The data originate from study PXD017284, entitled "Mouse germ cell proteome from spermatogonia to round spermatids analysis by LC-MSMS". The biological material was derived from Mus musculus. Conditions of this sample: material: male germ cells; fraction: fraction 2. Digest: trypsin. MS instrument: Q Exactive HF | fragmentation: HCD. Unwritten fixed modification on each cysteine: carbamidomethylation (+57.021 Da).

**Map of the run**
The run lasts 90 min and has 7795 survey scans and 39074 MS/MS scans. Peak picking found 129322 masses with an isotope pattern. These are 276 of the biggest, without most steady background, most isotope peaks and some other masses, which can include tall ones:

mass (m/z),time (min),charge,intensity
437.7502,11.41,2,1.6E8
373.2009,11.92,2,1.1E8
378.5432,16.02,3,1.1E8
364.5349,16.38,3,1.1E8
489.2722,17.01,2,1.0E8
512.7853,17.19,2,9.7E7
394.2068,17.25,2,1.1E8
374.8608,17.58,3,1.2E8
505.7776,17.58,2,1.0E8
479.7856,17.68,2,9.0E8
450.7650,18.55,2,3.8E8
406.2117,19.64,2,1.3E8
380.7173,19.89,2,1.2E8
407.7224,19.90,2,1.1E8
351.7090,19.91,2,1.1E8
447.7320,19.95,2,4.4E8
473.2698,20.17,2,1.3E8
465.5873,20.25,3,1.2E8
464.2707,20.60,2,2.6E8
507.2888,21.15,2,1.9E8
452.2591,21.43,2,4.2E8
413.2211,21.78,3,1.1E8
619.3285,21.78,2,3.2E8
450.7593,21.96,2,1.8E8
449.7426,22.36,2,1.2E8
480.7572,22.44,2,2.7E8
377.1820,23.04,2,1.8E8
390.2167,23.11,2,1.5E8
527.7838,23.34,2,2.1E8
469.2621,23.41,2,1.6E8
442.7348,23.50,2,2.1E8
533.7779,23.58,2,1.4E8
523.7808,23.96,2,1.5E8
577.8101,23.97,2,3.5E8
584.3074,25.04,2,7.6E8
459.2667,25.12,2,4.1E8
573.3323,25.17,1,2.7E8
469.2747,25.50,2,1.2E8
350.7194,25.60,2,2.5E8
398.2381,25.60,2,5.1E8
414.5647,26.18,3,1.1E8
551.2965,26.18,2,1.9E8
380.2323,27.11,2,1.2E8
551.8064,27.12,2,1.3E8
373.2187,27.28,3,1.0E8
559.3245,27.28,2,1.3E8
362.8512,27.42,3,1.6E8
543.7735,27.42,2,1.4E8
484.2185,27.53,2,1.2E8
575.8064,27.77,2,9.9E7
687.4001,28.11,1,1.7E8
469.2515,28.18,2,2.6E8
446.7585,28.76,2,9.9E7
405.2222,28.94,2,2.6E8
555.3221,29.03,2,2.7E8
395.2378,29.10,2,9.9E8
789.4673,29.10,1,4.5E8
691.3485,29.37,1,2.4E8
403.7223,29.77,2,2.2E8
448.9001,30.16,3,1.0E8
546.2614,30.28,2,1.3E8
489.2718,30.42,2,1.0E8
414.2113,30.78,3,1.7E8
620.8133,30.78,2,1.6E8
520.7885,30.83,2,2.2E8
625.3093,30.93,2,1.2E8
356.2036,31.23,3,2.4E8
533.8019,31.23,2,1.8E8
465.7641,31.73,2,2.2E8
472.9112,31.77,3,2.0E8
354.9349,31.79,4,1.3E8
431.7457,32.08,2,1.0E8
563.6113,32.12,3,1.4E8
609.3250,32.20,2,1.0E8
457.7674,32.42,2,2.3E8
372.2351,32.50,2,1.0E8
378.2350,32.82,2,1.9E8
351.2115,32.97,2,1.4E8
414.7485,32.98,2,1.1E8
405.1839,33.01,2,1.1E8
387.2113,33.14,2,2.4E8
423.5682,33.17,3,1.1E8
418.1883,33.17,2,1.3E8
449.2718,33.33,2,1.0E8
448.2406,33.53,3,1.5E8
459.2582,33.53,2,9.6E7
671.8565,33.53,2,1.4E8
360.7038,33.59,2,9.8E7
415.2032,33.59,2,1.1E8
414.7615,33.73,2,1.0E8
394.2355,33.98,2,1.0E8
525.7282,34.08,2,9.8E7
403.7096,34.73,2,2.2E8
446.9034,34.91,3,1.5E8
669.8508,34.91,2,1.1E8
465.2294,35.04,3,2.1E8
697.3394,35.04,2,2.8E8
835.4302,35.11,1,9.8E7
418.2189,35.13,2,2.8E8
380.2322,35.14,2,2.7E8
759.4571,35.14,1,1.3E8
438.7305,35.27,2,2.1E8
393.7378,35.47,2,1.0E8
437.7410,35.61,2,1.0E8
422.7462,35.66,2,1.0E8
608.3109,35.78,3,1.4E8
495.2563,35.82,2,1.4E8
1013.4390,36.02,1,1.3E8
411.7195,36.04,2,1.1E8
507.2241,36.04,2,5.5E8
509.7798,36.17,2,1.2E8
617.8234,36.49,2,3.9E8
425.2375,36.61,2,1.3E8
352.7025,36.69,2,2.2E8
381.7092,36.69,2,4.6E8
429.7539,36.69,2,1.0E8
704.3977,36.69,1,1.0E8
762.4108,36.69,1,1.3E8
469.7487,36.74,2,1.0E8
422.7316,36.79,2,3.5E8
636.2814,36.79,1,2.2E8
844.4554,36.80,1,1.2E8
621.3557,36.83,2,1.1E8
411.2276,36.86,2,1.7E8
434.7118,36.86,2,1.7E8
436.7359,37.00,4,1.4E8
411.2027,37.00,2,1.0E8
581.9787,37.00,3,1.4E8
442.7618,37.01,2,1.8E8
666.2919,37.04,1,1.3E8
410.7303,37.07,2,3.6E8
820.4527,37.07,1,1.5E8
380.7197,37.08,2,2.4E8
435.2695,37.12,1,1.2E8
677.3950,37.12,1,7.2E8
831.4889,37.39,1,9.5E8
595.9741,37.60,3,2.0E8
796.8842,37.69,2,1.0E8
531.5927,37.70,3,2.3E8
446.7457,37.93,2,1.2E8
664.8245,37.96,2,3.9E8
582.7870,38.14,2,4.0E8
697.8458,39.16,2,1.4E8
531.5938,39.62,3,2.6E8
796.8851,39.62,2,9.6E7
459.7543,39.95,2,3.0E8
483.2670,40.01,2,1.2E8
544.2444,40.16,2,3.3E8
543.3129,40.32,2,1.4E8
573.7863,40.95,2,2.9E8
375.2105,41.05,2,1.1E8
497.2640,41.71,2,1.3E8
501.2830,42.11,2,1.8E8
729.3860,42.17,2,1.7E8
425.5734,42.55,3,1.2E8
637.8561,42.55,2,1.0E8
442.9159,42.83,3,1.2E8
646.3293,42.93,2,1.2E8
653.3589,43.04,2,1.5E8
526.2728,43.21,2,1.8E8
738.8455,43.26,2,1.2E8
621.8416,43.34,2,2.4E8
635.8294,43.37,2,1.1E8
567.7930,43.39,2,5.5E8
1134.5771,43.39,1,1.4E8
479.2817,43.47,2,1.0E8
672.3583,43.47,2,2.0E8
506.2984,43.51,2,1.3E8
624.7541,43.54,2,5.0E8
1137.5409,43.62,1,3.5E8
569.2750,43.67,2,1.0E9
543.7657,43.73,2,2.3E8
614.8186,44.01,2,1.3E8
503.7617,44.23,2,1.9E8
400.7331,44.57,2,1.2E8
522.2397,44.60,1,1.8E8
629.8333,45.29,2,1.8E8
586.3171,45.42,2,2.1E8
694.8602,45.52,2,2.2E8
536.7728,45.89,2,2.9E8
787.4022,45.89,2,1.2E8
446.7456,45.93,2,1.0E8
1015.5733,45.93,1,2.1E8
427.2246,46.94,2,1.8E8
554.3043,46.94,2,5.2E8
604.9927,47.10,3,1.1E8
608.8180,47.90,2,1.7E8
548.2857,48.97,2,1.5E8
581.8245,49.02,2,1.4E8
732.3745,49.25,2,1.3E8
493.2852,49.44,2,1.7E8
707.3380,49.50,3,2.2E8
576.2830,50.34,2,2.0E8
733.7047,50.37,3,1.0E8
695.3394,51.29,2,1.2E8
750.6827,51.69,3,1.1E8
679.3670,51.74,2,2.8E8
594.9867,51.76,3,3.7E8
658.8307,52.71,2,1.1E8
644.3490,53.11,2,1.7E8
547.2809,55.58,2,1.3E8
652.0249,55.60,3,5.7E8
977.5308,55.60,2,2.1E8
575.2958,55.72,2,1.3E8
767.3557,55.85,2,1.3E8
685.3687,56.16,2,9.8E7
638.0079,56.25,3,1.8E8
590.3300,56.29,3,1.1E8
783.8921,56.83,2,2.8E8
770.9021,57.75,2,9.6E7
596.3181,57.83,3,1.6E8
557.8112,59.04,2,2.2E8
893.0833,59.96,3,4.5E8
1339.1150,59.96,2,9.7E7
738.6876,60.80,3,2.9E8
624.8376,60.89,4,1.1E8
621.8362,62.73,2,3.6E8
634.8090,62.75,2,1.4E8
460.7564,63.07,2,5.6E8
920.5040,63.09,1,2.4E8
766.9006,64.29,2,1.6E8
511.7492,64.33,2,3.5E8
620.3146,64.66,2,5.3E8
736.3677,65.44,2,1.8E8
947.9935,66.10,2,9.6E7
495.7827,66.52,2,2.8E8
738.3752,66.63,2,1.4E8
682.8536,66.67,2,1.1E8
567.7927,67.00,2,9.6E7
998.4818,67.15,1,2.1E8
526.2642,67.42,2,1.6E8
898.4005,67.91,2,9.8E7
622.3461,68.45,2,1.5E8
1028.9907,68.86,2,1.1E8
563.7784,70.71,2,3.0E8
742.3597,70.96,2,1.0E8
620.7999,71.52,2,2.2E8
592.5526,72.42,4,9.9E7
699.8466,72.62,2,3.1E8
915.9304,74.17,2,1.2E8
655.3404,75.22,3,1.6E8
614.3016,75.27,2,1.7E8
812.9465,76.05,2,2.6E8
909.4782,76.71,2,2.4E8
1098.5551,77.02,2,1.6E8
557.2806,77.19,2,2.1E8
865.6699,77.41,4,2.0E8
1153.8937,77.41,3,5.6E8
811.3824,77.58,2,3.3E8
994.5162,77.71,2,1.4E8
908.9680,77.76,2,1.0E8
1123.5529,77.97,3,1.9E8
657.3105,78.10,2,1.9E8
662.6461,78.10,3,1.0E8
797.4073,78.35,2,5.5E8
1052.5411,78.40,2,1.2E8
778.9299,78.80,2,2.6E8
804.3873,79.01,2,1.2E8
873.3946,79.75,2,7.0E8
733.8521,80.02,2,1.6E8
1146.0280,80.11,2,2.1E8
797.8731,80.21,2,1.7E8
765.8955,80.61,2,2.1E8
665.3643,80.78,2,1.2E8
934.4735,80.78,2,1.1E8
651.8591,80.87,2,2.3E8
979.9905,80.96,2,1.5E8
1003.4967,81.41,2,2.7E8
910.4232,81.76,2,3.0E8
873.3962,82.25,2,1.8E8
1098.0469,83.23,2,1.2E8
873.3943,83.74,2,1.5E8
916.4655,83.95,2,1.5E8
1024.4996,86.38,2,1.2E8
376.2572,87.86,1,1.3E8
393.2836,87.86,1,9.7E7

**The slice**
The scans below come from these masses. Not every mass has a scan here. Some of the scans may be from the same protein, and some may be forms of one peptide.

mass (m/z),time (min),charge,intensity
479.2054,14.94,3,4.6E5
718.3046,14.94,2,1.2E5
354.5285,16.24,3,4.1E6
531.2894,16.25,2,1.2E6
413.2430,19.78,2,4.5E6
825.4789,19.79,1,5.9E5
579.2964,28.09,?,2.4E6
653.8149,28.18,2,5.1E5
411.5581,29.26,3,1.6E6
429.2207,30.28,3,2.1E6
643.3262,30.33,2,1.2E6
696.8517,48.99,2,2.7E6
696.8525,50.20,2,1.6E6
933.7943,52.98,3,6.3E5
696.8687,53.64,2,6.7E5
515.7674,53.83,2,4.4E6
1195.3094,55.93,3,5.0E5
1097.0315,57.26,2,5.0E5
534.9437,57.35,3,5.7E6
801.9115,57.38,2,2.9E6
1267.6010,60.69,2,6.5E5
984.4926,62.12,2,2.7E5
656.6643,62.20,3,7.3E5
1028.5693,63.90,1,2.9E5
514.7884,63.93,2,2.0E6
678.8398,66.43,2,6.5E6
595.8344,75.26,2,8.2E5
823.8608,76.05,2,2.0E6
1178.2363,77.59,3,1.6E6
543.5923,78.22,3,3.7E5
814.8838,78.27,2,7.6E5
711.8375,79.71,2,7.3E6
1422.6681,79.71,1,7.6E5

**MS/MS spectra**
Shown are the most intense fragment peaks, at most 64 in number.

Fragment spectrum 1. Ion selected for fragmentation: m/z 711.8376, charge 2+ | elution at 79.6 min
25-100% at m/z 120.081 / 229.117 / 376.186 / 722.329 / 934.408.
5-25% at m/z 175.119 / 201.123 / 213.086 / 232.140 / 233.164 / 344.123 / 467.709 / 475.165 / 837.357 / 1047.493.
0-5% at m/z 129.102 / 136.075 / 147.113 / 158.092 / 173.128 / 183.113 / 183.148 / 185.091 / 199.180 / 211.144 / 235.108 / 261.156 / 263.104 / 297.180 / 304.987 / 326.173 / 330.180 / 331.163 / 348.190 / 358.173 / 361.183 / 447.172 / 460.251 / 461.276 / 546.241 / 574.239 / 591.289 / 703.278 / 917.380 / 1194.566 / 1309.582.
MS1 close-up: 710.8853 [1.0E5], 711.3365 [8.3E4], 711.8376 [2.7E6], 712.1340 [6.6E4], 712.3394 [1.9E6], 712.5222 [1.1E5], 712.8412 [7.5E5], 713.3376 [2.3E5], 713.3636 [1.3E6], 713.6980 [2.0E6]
Annotation:
ion	m/z
y1+	175.119
y2+	232.140
y3+	361.183
y4+	460.251
y5+	591.289
y6+	722.329
y7+	837.357
y8+	934.408
y8++	467.709
y9+	1047.493
y10+	1194.566
y11+	1309.582
b2+	229.117
b3+	376.186
y1-NH3+	158.092
y8-NH3+	917.380
b3-H2O+	358.173
a2+	201.123
a3+	348.190
LP-CO internal	183.148
PD-CO internal	185.091
LP internal	211.144
PD internal	213.086
DF-CO internal	235.108
DF internal	263.104
LPD internal	326.173
PDM internal	344.123
PDMM internal	475.165
PDMMVE internal	703.278
immonium F	120.081
First choice: LDFLPDMMVEGR (prob. 99%)

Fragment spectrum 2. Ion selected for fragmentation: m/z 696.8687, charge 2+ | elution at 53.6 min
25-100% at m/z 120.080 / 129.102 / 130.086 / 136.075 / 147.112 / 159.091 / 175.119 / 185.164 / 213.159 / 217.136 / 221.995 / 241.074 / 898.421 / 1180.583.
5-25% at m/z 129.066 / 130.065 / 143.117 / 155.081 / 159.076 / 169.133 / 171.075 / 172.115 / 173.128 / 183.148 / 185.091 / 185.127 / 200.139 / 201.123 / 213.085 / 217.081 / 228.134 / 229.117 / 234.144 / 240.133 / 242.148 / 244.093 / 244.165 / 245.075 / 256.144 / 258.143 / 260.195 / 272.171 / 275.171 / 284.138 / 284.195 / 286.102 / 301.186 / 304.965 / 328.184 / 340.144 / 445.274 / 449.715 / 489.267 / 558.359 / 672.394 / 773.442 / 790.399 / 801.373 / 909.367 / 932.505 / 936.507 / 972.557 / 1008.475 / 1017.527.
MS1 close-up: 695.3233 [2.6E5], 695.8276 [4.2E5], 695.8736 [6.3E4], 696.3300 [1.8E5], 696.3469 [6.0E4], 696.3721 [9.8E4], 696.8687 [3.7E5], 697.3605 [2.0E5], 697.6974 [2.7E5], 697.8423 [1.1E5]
Annotation:
ion	m/z
y1+	147.112
y2+	275.171
y4+	445.274
y5+	558.359
y6+	672.394
y7+	773.442
y8+	936.507
y10+	1180.583
b2+	213.159
b3+	328.184
y1-H2O+	129.102
y1-NH3+	130.086
y2-NH3+	258.143
a2+	185.164
LGI internal	284.195
immonium Y	136.075
First choice: VLDEYTNLGIQK (prob. 99%)

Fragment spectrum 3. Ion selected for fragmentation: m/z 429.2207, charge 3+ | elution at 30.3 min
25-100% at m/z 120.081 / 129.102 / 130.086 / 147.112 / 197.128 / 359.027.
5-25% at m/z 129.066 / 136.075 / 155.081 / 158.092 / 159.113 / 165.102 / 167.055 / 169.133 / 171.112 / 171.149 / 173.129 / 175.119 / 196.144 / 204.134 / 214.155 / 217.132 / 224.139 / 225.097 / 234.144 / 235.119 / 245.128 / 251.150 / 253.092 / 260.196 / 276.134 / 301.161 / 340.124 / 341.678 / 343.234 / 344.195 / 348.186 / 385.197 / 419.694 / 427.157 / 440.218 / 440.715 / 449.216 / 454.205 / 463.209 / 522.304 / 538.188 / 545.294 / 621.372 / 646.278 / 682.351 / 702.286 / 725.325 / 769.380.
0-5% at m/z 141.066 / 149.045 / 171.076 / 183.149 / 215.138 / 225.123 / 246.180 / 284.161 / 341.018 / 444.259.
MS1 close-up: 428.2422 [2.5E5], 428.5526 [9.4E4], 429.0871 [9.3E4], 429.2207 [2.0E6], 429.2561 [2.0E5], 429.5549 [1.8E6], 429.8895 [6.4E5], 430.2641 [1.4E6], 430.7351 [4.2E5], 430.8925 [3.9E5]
Annotation:
ion	m/z
y1+	147.112
y2+	246.180
y3+	343.234
y5+	545.294
y6+	682.351
y6++	341.678
y7+	769.380
y7++	385.197
y1-H2O+	129.102
y1-NH3+	130.086
y8-H2O++	440.218
y8-NH3++	440.715
b2-H2O+	224.139
b2-NH3+	225.123
b7-H2O++	419.694
b8-H2O++	463.209
a2+	214.155
PV-CO internal	169.133
PV internal	197.128
SH internal	225.097
HD internal	253.092
FQ internal	276.134
SPV internal	284.161
SHD internal	340.124
SHDS internal	427.157
immonium F	120.081
First choice: QLFQSHDSPVK (prob. 99%)

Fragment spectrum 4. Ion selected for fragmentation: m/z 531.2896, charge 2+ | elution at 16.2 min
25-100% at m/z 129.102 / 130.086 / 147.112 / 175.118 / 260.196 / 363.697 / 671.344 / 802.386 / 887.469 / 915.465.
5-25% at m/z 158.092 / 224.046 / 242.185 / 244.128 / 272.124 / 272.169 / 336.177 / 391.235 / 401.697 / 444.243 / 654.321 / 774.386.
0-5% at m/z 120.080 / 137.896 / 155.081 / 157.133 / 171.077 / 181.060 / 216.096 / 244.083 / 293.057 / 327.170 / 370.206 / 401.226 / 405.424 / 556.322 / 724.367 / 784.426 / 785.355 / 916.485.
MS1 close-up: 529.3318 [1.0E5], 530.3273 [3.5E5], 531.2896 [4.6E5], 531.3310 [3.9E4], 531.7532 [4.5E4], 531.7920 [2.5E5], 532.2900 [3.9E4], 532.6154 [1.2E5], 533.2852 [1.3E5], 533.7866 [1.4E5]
Annotation:
ion	m/z
y1+	147.112
y2+	260.196
y3+	391.235
b5+	556.322
b6+	671.344
b6++	336.177
b7+	802.386
b7++	401.697
b8+	915.465
y1-H2O+	129.102
y1-NH3+	130.086
y2-H2O+	242.185
y8-H2O+	887.469
b6-NH3+	654.321
b6-H2O++	327.170
b7-NH3+	785.355
a7+	774.386
EAA internal	272.124
First choice: RKEAADMLK (prob. 90%)

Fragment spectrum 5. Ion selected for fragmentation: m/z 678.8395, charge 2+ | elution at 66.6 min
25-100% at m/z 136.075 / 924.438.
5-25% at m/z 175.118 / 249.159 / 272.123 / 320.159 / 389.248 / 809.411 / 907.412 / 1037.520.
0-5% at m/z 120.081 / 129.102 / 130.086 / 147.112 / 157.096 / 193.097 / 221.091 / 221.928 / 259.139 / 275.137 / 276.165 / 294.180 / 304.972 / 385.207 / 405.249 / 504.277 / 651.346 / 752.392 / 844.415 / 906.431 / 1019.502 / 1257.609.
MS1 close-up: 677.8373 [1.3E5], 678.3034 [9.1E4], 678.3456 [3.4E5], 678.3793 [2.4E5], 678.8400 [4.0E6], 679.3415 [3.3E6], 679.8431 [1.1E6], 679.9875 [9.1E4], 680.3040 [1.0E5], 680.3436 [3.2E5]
Annotation:
ion	m/z
y1+	175.118
y2+	276.165
y3+	389.248
y4+	504.277
y5+	651.346
y6+	752.392
y7+	809.411
y8+	924.438
y9+	1037.520
y11+	1257.609
b2+	157.096
b3+	320.159
y2-NH3+	259.139
y8-H2O+	906.431
y8-NH3+	907.412
y9-H2O+	1019.502
a2+	129.102
GY-CO internal	193.097
GY internal	221.091
immonium F	120.081
immonium Y	136.075
First choice: VGYIN(deam)GTFDLTR (prob. 99%)

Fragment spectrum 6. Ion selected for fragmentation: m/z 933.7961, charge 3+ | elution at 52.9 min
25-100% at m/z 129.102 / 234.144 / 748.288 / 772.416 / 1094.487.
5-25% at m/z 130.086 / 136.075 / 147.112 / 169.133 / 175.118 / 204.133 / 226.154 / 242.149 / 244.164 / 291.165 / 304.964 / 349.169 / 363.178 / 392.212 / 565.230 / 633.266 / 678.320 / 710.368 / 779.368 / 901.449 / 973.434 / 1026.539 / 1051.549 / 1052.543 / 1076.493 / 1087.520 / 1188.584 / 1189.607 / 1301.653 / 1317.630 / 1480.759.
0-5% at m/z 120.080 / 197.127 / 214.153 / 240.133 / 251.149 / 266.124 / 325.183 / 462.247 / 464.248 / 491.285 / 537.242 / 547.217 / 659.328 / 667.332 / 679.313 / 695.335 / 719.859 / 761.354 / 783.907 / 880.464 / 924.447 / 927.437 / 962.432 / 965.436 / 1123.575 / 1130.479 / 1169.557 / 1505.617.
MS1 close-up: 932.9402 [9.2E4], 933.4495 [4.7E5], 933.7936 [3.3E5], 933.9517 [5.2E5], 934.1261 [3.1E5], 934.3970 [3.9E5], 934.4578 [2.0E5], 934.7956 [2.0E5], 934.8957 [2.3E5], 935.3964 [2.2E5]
Annotation:
ion	m/z
y1+	147.112
y2+	234.144
y3+	349.169
y4+	462.247
y6+	710.368
y8+	880.464
y10+	1123.575
y12+	1317.630
y12++	659.328
b5+	633.266
b6+	748.288
b8+	973.434
b10+	1169.557
y1-H2O+	129.102
y1-NH3+	130.086
b15-NH3++	761.354
GAL internal	242.149
AGH internal	266.124
PVGA internal	325.183
immonium F	120.080
First choice: TMREDDPKPVGALAGHQDGITFIDSK as its M+1 isotope (prob. 90%)

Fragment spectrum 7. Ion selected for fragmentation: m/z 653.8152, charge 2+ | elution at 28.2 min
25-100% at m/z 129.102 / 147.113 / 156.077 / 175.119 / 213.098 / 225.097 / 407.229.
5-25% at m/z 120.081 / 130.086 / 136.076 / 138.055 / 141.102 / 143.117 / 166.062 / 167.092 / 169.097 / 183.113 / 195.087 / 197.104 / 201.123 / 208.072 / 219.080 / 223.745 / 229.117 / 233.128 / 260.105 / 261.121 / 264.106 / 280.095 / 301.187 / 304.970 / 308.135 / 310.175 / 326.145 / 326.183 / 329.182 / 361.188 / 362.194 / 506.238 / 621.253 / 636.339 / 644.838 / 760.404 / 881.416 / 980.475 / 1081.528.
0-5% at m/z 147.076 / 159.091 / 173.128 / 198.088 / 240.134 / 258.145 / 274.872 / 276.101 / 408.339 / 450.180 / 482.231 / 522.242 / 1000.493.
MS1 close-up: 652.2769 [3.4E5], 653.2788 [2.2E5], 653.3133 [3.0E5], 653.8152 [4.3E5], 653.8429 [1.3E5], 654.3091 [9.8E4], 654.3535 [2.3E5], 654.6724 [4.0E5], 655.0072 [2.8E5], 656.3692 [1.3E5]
Annotation:
ion	m/z
y1+	147.113
y4+	506.238
y7+	881.416
y8+	980.475
y9+	1081.528
b2+	225.097
b3+	326.145
y1-H2O+	129.102
y1-NH3+	130.086
y2-NH3+	201.123
y3-NH3+	329.182
y8-NH3++	482.231
b3-H2O+	308.135
a2+	197.104
immonium F	120.081
First choice: SHTVFIDCQAK as its M+1 isotope (prob. 99%)

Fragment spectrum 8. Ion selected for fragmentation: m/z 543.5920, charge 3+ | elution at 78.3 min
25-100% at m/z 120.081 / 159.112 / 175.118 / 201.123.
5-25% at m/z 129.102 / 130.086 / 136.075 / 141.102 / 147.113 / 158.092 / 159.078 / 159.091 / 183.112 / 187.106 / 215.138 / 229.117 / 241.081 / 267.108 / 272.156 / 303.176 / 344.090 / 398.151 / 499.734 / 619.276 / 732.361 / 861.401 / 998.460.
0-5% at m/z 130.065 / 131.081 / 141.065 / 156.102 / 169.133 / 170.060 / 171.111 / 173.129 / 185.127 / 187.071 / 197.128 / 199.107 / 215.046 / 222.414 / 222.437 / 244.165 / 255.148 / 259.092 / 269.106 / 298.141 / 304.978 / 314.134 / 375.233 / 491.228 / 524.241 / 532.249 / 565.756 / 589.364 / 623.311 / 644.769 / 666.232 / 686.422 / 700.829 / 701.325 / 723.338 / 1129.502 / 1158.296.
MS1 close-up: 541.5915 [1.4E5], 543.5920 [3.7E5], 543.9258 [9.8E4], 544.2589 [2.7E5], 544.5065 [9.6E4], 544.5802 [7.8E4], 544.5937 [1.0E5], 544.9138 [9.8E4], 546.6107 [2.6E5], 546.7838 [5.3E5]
Annotation:
ion	m/z
y1+	175.118
y3+	303.176
y5+	532.249
y6+	619.276
y7+	732.361
y8+	861.401
y9+	998.460
y9++	499.734
y10+	1129.502
y13++	700.829
b2+	229.117
y1-NH3+	158.092
b3-H2O+	298.141
a2+	201.123
SA-CO internal	131.081
SA-H2O internal	141.065
SA internal	159.078
AL internal	185.127
HE internal	267.108
MH internal	269.106
MHE internal	398.151
y13++ isotope	701.325
First choice: DLSALMHELSNDGAR (prob. 99%)

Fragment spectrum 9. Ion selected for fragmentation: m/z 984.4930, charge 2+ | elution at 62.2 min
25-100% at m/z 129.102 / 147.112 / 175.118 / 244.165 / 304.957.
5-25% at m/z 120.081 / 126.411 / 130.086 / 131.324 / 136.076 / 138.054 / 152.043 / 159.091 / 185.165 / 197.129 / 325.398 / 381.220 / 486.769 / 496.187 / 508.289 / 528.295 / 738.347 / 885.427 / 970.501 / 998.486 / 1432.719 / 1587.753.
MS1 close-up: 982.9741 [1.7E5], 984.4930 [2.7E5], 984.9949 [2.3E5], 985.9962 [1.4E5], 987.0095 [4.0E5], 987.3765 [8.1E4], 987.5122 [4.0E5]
Annotation:
ion	m/z
y1+	147.112
y2+	244.165
y3+	381.220
y4+	528.295
y8+	970.501
y12+	1432.719
b7+	738.347
b8+	885.427
b9+	998.486
b14+	1587.753
y1-H2O+	129.102
y1-NH3+	130.086
a2+	185.165
immonium F	120.081
First choice: VLEGHSDFIN(deam)DLVFHPK (prob. 85%)

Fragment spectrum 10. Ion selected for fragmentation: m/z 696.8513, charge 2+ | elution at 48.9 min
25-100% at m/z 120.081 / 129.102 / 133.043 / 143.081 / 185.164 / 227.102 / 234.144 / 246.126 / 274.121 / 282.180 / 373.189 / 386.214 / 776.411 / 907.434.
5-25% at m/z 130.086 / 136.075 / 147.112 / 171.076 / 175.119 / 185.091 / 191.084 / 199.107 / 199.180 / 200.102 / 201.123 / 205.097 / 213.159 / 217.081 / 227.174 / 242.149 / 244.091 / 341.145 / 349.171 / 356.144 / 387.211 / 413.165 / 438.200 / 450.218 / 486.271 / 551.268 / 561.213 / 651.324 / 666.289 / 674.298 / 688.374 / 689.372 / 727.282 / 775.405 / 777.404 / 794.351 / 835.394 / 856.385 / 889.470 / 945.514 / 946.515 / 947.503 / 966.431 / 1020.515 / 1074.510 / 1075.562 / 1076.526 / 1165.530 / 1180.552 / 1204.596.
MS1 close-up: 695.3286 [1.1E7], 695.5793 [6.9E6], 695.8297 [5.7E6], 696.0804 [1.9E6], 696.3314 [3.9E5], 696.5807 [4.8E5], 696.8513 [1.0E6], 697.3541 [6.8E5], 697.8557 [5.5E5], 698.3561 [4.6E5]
Annotation:
ion	m/z
y1+	147.112
y2+	234.144
y3+	349.171
y4+	450.218
y5+	551.268
y6+	666.289
y7+	794.351
y8+	907.434
y9+	1020.515
y10+	1180.552
b2+	213.159
b3+	373.189
b4+	486.271
y1-H2O+	129.102
y1-NH3+	130.086
a2+	185.164
immonium C(cam)	133.043
First choice: VLCIIQDTTN(deam)SK (prob. 99%)

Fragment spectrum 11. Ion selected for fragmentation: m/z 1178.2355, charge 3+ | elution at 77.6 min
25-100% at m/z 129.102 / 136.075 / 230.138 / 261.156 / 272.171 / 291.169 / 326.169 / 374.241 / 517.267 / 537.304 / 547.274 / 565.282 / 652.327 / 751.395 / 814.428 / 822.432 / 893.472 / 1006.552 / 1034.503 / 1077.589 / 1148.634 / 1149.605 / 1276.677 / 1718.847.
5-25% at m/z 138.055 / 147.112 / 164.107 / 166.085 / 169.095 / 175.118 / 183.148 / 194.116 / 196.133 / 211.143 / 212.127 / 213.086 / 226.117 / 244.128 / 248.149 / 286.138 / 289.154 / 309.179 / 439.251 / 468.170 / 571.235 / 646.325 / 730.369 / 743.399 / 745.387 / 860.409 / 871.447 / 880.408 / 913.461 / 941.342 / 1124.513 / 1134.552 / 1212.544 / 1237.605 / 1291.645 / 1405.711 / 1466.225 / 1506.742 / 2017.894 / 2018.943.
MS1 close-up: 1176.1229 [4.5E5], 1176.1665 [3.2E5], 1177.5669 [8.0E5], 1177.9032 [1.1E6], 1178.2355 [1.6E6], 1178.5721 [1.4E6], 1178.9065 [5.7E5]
Annotation: none made
First choice: no confident match

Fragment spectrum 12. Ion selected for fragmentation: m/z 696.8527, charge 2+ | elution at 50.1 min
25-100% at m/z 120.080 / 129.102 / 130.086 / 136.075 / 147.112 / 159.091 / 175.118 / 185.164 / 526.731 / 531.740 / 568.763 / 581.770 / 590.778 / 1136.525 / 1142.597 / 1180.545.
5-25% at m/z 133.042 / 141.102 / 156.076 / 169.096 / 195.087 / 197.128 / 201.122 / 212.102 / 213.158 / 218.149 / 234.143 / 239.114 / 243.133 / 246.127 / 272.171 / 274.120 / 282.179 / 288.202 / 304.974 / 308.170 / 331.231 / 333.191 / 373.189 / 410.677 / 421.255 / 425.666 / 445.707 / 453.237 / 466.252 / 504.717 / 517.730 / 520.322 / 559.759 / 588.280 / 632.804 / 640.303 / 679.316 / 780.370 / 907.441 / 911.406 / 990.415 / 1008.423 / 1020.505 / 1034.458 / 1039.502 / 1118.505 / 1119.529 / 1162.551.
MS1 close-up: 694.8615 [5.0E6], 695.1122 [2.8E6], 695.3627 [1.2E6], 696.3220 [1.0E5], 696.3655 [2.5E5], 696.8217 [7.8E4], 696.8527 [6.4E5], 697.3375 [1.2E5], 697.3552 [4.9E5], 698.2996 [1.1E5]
The same precursor as scan 10. Recurring here: scan 10's b2+, b3+, y1+, y2+, y8+, y9+ and y10+.
Annotation:
ion	m/z
y1+	147.112
y2+	234.143
y8+	907.441
y9+	1020.505
y10+	1180.545
y10++	590.778
b2+	213.158
b3+	373.189
y1-H2O+	129.102
y1-NH3+	130.086
y8-NH3++	445.707
y10-H2O+	1162.551
y10-H2O++	581.770
a2+	185.164
immonium C(cam)	133.042
First choice: VLCIIQDTTN(deam)SK (prob. 50%); VLCIIQ(deam)DTTNSK (prob. 10%)
Localization is not certain.

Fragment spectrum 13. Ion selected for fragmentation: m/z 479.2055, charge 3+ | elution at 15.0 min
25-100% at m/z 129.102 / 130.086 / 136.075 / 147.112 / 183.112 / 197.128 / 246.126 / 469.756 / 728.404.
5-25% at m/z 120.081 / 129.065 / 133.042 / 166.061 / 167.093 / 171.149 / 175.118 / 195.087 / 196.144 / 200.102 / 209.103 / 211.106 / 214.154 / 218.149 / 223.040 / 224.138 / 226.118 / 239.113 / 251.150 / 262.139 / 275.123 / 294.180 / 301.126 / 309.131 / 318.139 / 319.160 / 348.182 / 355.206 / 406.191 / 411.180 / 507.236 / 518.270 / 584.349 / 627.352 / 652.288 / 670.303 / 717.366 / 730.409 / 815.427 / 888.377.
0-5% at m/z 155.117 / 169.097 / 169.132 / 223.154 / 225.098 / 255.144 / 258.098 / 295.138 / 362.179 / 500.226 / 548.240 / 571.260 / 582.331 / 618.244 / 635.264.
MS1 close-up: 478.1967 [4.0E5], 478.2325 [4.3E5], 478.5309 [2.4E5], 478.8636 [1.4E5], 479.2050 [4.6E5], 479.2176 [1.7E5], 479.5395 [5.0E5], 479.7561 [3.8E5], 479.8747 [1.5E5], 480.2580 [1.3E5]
Annotation:
ion	m/z
y1+	147.112
y2+	262.139
y3+	319.160
y4+	406.191
y5+	507.236
y6+	670.303
y8+	888.377
b3+	411.180
b4+	548.240
b5+	635.264
b5++	318.139
y1-H2O+	129.102
y1-NH3+	130.086
y4-NH3++	195.087
y6-H2O+	652.288
b5-H2O++	309.131
a1+	133.042
a2+	246.126
immonium Y	136.075
First choice: CLHHSMYTSGDK (prob. 99%)

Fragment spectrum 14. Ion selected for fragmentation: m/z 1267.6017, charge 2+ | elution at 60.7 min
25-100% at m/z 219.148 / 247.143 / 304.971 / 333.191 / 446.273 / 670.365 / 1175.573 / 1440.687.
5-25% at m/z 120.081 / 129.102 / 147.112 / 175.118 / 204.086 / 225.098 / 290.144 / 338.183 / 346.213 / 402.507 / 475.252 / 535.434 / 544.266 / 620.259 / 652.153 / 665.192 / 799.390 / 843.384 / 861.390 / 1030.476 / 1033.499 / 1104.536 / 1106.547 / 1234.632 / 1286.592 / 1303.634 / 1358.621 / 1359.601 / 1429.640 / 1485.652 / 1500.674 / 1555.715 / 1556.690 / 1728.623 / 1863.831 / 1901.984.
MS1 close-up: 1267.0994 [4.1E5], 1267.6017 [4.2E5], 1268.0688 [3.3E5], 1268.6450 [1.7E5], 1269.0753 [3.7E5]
Annotation:
ion	m/z
y1+	147.112
y2+	333.191
y3+	446.273
y5+	670.365
y8+	1033.499
y9+	1104.536
y10+	1175.573
y11+	1303.634
y12+	1440.687
y13+	1555.715
b2+	247.143
b3+	346.213
b4+	475.252
b12+	1358.621
b13+	1429.640
b14+	1500.674
b17+	1863.831
y1-H2O+	129.102
y11-NH3+	1286.592
b5-H2O+	544.266
b8-H2O+	861.390
a2+	219.148
SH internal	225.098
immonium F	120.081
First choice: VFVESSETVDHQAAFTDSHLWK as its M+1 isotope (prob. 99%)

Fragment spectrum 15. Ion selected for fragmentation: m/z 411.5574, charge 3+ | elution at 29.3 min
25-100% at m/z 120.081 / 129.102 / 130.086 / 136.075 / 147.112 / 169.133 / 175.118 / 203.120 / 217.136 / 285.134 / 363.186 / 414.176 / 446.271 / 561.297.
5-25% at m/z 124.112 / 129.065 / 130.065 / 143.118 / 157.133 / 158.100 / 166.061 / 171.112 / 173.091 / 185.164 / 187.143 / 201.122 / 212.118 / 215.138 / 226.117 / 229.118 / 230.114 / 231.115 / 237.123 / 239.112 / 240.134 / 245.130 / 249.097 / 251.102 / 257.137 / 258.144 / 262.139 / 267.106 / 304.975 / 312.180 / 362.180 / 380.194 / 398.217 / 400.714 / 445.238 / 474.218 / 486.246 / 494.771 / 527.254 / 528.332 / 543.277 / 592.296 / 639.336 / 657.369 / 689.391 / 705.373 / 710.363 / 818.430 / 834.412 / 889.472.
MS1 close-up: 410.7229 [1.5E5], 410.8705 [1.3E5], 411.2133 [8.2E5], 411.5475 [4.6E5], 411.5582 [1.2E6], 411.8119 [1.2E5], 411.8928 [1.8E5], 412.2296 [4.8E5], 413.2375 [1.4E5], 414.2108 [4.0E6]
Annotation:
ion	m/z
y1+	175.118
y4+	446.271
y5+	561.297
y6+	689.391
y7+	818.430
y8+	889.472
y8++	445.238
y9++	494.771
b2+	245.130
y7-H2O++	400.714
a2+	217.136
First choice: LMVAEKN(deam)GTIR (prob. 99%)

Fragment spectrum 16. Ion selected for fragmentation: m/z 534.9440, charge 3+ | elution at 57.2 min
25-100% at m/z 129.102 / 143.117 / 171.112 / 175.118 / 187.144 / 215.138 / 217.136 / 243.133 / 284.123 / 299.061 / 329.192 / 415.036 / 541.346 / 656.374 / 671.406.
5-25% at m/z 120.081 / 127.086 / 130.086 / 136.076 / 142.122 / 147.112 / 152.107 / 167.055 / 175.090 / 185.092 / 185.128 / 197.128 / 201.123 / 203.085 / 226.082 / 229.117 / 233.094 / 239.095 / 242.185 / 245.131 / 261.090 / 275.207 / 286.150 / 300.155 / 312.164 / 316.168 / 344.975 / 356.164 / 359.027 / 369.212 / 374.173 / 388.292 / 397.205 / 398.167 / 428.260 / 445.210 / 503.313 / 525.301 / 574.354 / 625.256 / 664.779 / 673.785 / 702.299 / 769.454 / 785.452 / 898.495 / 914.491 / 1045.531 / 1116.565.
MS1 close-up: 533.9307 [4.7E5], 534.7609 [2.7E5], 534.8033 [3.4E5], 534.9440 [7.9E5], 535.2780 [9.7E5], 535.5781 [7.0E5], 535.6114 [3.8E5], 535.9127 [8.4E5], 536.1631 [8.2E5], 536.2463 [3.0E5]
Annotation:
ion	m/z
y1+	147.112
y2+	275.207
y3+	388.292
y4+	503.313
y5+	574.354
y6+	671.406
y7+	785.452
y8+	914.491
y9+	1045.531
y10+	1116.565
b2+	243.133
b3+	374.173
y1-H2O+	129.102
y1-NH3+	130.086
b3-H2O+	356.164
a2+	215.138
PAD internal	284.123
ADL internal	300.155
MIA internal	316.168
PADL internal	397.205
NPAD internal	398.167
EMIA internal	445.210
PADLK internal	525.301
First choice: LEMIAMENPADLKK (prob. 99%)

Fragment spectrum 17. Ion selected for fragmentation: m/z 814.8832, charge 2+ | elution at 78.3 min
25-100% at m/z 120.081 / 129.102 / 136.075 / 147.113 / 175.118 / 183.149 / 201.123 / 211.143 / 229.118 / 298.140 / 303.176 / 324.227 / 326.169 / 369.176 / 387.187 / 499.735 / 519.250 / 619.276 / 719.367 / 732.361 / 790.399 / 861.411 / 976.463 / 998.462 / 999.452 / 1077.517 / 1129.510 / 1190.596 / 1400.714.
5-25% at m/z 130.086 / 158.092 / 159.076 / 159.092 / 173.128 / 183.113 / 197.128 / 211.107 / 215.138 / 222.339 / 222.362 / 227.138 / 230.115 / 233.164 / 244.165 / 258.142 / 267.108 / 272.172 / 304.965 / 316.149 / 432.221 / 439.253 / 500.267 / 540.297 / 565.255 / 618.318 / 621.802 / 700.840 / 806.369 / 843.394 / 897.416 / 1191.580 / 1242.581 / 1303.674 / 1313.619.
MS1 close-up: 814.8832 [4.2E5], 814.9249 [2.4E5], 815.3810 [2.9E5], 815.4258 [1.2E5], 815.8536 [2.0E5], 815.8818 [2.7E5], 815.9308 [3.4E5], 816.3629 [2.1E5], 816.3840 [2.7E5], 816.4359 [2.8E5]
The same neutral mass as scan 8, in a different charge state and at about the same time. The peaks in common include scan 8's y3+, y6+, y7+, y8+, y9+, y9++, y10+ and y13++.
Annotation:
ion	m/z
y1+	175.118
y3+	303.176
y6+	619.276
y7+	732.361
y8+	861.411
y9+	998.462
y9++	499.735
y10+	1129.510
y10++	565.255
y11+	1242.581
y11++	621.802
y12+	1313.619
y13++	700.840
b2+	229.118
b3+	316.149
b4+	387.187
b5+	500.267
b8+	897.416
y1-NH3+	158.092
y8-H2O+	843.394
b2-H2O+	211.107
b3-H2O+	298.140
b4-H2O+	369.176
a2+	201.123
parent-NH3++	806.369
SA internal	159.076
HE internal	267.108
First choice: DLSALMHELSNDGAR (prob. 99%)

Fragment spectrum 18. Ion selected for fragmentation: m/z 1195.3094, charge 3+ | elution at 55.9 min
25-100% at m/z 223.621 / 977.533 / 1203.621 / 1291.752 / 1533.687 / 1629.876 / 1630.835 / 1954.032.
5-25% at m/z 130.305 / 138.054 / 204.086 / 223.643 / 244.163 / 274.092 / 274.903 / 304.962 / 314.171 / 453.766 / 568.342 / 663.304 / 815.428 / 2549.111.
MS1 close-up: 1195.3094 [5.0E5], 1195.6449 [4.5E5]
Annotation: none made
First choice: unidentified

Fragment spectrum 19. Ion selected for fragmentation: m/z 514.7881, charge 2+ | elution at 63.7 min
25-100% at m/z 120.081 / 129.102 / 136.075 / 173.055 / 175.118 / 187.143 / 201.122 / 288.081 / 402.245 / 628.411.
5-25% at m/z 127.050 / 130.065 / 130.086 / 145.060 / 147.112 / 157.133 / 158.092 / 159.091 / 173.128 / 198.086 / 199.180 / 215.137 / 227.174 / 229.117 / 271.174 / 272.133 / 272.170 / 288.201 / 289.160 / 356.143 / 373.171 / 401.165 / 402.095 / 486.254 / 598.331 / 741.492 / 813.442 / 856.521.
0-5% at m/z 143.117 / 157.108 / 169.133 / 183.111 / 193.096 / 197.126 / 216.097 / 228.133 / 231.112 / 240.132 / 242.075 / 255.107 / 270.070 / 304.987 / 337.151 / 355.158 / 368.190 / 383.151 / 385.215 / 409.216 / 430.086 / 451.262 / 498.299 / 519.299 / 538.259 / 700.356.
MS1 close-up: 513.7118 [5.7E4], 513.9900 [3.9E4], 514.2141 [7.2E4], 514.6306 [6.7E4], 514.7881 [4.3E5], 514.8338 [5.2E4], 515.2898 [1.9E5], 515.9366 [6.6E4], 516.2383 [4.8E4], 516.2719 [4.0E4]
Annotation:
ion	m/z
y1+	175.118
y2+	289.160
y3+	402.245
y5+	628.411
y6+	741.492
y7+	856.521
b2+	173.055
b3+	288.081
b4+	401.165
y1-H2O+	157.108
y1-NH3+	158.092
y2-NH3+	272.133
y3-NH3+	385.215
y4-NH3+	498.299
b3-H2O+	270.070
b4-H2O+	383.151
a2+	145.060
a4+	373.171
IL-CO internal	199.180
DI-CO internal	201.122
IL internal	227.174
LN internal	228.133
DI internal	229.117
First choice: N(deam)GDILLLNR (prob. 99%)

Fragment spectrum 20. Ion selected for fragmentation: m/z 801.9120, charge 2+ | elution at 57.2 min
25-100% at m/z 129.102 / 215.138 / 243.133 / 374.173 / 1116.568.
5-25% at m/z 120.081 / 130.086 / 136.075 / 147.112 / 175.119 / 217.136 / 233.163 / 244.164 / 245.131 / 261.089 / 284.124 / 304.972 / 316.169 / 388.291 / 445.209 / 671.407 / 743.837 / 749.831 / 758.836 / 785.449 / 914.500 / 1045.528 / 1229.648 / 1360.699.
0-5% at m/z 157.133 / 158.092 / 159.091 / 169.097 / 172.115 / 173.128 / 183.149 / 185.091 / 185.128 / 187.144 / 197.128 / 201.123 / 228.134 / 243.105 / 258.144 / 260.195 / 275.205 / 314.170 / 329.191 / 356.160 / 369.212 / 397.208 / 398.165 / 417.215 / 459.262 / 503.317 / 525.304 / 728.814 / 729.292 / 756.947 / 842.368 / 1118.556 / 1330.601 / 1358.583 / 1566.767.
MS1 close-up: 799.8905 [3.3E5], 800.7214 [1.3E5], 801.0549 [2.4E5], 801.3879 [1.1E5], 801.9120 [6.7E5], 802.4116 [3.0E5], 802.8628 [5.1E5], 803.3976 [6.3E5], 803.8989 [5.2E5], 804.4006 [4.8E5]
Same neutral mass as scan 16, at another charge and at about the same time. Shared peaks include that scan's y1+, y2+, y3+, y4+, y6+, y7+, y9+ and y10+.
Annotation:
ion	m/z
y1+	147.112
y2+	275.205
y3+	388.291
y4+	503.317
y6+	671.407
y7+	785.449
y9+	1045.528
y10+	1116.568
y11+	1229.648
y12+	1360.699
b2+	243.133
b3+	374.173
y1-H2O+	129.102
y1-NH3+	130.086
b3-H2O+	356.160
a2+	215.138
IA-CO internal	157.133
PA internal	169.097
IA internal	185.128
MI-CO internal	217.136
MI internal	245.131
EM internal	261.089
PAD internal	284.124
MIA internal	316.169
PADL internal	397.208
NPAD internal	398.165
EMIA internal	445.209
PADLK internal	525.304
First choice: LEMIAMENPADLKK (prob. 99%)

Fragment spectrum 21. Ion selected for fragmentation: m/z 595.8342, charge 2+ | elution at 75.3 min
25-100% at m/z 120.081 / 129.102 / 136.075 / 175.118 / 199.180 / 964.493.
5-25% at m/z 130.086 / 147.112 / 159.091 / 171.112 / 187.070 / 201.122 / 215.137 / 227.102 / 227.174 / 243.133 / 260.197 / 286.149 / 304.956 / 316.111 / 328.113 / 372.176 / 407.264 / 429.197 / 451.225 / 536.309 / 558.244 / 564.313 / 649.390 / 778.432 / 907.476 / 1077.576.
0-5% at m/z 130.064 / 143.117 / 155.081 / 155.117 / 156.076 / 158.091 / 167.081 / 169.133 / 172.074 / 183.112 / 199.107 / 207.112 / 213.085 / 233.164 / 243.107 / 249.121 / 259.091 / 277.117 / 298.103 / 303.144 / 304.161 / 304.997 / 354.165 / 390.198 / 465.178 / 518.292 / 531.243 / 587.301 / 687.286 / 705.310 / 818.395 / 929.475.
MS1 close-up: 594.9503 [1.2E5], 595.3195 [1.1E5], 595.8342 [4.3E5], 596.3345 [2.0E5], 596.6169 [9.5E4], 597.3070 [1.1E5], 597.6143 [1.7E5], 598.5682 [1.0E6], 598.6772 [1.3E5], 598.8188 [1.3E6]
Annotation:
ion	m/z
y1+	147.112
y2+	260.197
y3+	407.264
y4+	536.309
y5+	649.390
y6+	778.432
y7+	907.476
y8+	964.493
y9+	1077.576
b2+	227.174
y1-H2O+	129.102
y1-NH3+	130.086
y4-H2O+	518.292
a2+	199.180
LG-CO internal	143.117
LG internal	171.112
GE internal	187.070
EI-CO internal	215.137
EI internal	243.133
EF-CO internal	249.121
EE internal	259.091
EF internal	277.117
GEE-H2O internal	298.103
GEE internal	316.111
EEI-H2O internal	354.165
EEI internal	372.176
IEF internal	390.198
LGEE internal	429.197
immonium F	120.081
First choice: LLGEEIEFLK (prob. 99%)

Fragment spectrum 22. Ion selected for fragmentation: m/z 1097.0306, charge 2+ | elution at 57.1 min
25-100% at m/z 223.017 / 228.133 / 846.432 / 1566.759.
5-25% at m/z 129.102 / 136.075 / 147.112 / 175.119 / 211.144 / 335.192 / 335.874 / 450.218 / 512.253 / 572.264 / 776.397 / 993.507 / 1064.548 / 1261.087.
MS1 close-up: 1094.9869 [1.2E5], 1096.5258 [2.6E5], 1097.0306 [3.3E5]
Annotation:
ion	m/z
y1+	147.112
y3+	335.192
y4+	450.218
y7+	846.432
y8+	993.507
y9+	1064.548
b2+	228.133
b5+	572.264
y1-H2O+	129.102
PL internal	211.144
First choice: VQDQTGKENQAFPLWDSTK as its M+1 isotope (prob. 90%)

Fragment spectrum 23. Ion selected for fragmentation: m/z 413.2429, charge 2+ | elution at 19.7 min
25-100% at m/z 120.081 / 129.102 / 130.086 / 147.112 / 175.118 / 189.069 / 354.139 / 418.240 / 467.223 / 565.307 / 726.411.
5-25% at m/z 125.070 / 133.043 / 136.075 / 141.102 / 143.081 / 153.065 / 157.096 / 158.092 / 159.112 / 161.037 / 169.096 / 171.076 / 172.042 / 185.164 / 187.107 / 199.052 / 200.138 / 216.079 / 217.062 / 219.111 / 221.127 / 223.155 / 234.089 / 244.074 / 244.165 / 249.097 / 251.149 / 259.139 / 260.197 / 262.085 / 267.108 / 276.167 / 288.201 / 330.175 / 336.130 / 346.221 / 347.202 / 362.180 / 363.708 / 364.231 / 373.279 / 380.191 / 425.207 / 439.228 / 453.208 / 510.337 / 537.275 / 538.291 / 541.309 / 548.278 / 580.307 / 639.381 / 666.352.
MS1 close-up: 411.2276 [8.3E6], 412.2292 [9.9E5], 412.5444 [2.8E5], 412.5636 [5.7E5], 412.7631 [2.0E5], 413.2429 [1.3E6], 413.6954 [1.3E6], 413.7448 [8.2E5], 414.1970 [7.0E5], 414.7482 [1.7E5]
Annotation:
ion	m/z
y1+	147.112
y2+	260.197
y3+	373.279
y4+	510.337
y5+	639.381
y6+	726.411
y6++	363.708
b2+	187.107
b4+	453.208
y1-H2O+	129.102
y1-NH3+	130.086
b2-H2O+	169.096
b5-H2O+	548.278
a2+	159.112
SEH-H2O internal	336.130
SEH internal	354.139
EHI-H2O internal	362.180
HIL internal	364.231
EHI internal	380.191
SEHI internal	467.223
First choice: VSEHILK (prob. 99%)

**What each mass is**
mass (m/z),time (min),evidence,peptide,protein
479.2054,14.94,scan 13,CLHHSMYTSGDK,Akap4
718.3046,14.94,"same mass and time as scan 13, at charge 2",CLHHSMYTSGDK,Akap4
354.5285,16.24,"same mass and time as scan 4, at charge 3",RKEAADMLK,Dnm1l
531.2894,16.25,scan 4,RKEAADMLK,Dnm1l
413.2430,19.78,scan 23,VSEHILK,Akap4
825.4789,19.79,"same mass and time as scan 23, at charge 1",VSEHILK,Akap4
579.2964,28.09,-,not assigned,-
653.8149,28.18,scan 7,SHTVFIDCQAK as its M+1 isotope,Knl1
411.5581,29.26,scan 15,LMVAEKN(deam)GTIR,Nup37
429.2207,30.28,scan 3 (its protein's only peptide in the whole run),QLFQSHDSPVK,Dmxl1 (rests on one peptide)
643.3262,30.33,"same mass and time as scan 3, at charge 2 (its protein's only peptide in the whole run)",QLFQSHDSPVK,Dmxl1 (rests on one peptide)
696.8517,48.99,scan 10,VLCIIQDTTN(deam)SK,Usp47
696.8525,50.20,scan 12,VLCIIQDTTN(deam)SK (uncertain),"Usp47, if the peptide is right"
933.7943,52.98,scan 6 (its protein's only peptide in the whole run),TMREDDPKPVGALAGHQDGITFIDSK as its M+1 isotope,Dcaf11 (rests on one peptide)
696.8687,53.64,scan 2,VLDEYTNLGIQK,Knl1
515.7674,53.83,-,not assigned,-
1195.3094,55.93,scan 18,not assigned,-
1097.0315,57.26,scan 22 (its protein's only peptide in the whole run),VQDQTGKENQAFPLWDSTK as its M+1 isotope,Dmxl1 (rests on one peptide)
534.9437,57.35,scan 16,LEMIAMENPADLKK,Ube3a
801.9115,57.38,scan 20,LEMIAMENPADLKK,Ube3a
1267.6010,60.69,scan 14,VFVESSETVDHQAAFTDSHLWK as its M+1 isotope,Usp47
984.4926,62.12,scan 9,VLEGHSDFIN(deam)DLVFHPK,Nup37
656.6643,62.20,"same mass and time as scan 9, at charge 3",VLEGHSDFIN(deam)DLVFHPK,Nup37
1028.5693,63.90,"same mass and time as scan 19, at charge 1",N(deam)GDILLLNR,Polr1a
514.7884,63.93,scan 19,N(deam)GDILLLNR,Polr1a
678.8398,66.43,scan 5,VGYIN(deam)GTFDLTR,Usp47
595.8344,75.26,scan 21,LLGEEIEFLK,Knl1
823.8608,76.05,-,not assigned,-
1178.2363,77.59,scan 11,not assigned,-
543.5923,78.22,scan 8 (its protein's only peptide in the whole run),DLSALMHELSNDGAR,Btbd10 (rests on one peptide)
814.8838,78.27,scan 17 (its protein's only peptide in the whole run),DLSALMHELSNDGAR,Btbd10 (rests on one peptide)
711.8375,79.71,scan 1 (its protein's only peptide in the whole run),LDFLPDMMVEGR,Celf2 (rests on one peptide)
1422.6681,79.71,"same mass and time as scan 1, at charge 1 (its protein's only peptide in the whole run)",LDFLPDMMVEGR,Celf2 (rests on one peptide)

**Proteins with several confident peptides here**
- Scans 2, 7 and 21: 3 peptides of Outer kinetochore KNL1 complex subunit KNL1 (Knl1, Q66JQ7). These scans cover residues 1021-1031, 1034-1045 and 2020-2029 of its 2119 residues.
- Scans 3 and 22: 2 peptides of DmX-like protein 1 (Dmxl1, Q6PNC0). These scans cover residues 1169-1187 and 2908-2918 of its 3013 residues.
- Scans 5, 10 and 14: 3 peptides of Ubiquitin carboxyl-terminal hydrolase 47 (Usp47, Q8BY87). These scans cover residues 43-54, 81-92 and 792-813 of its 1376 residues. Scan 12 may belong here too.
- Scans 9 and 15: 2 peptides of Nucleoporin Nup37 (Nup37, Q9CWU9). These scans cover residues 119-135 and 181-191 of its 326 residues.
- Scans 13 and 23: 2 peptides of A-kinase anchor protein 4 (Akap4, Q60662). These scans cover residues 246-257 and 496-502 of its 849 residues.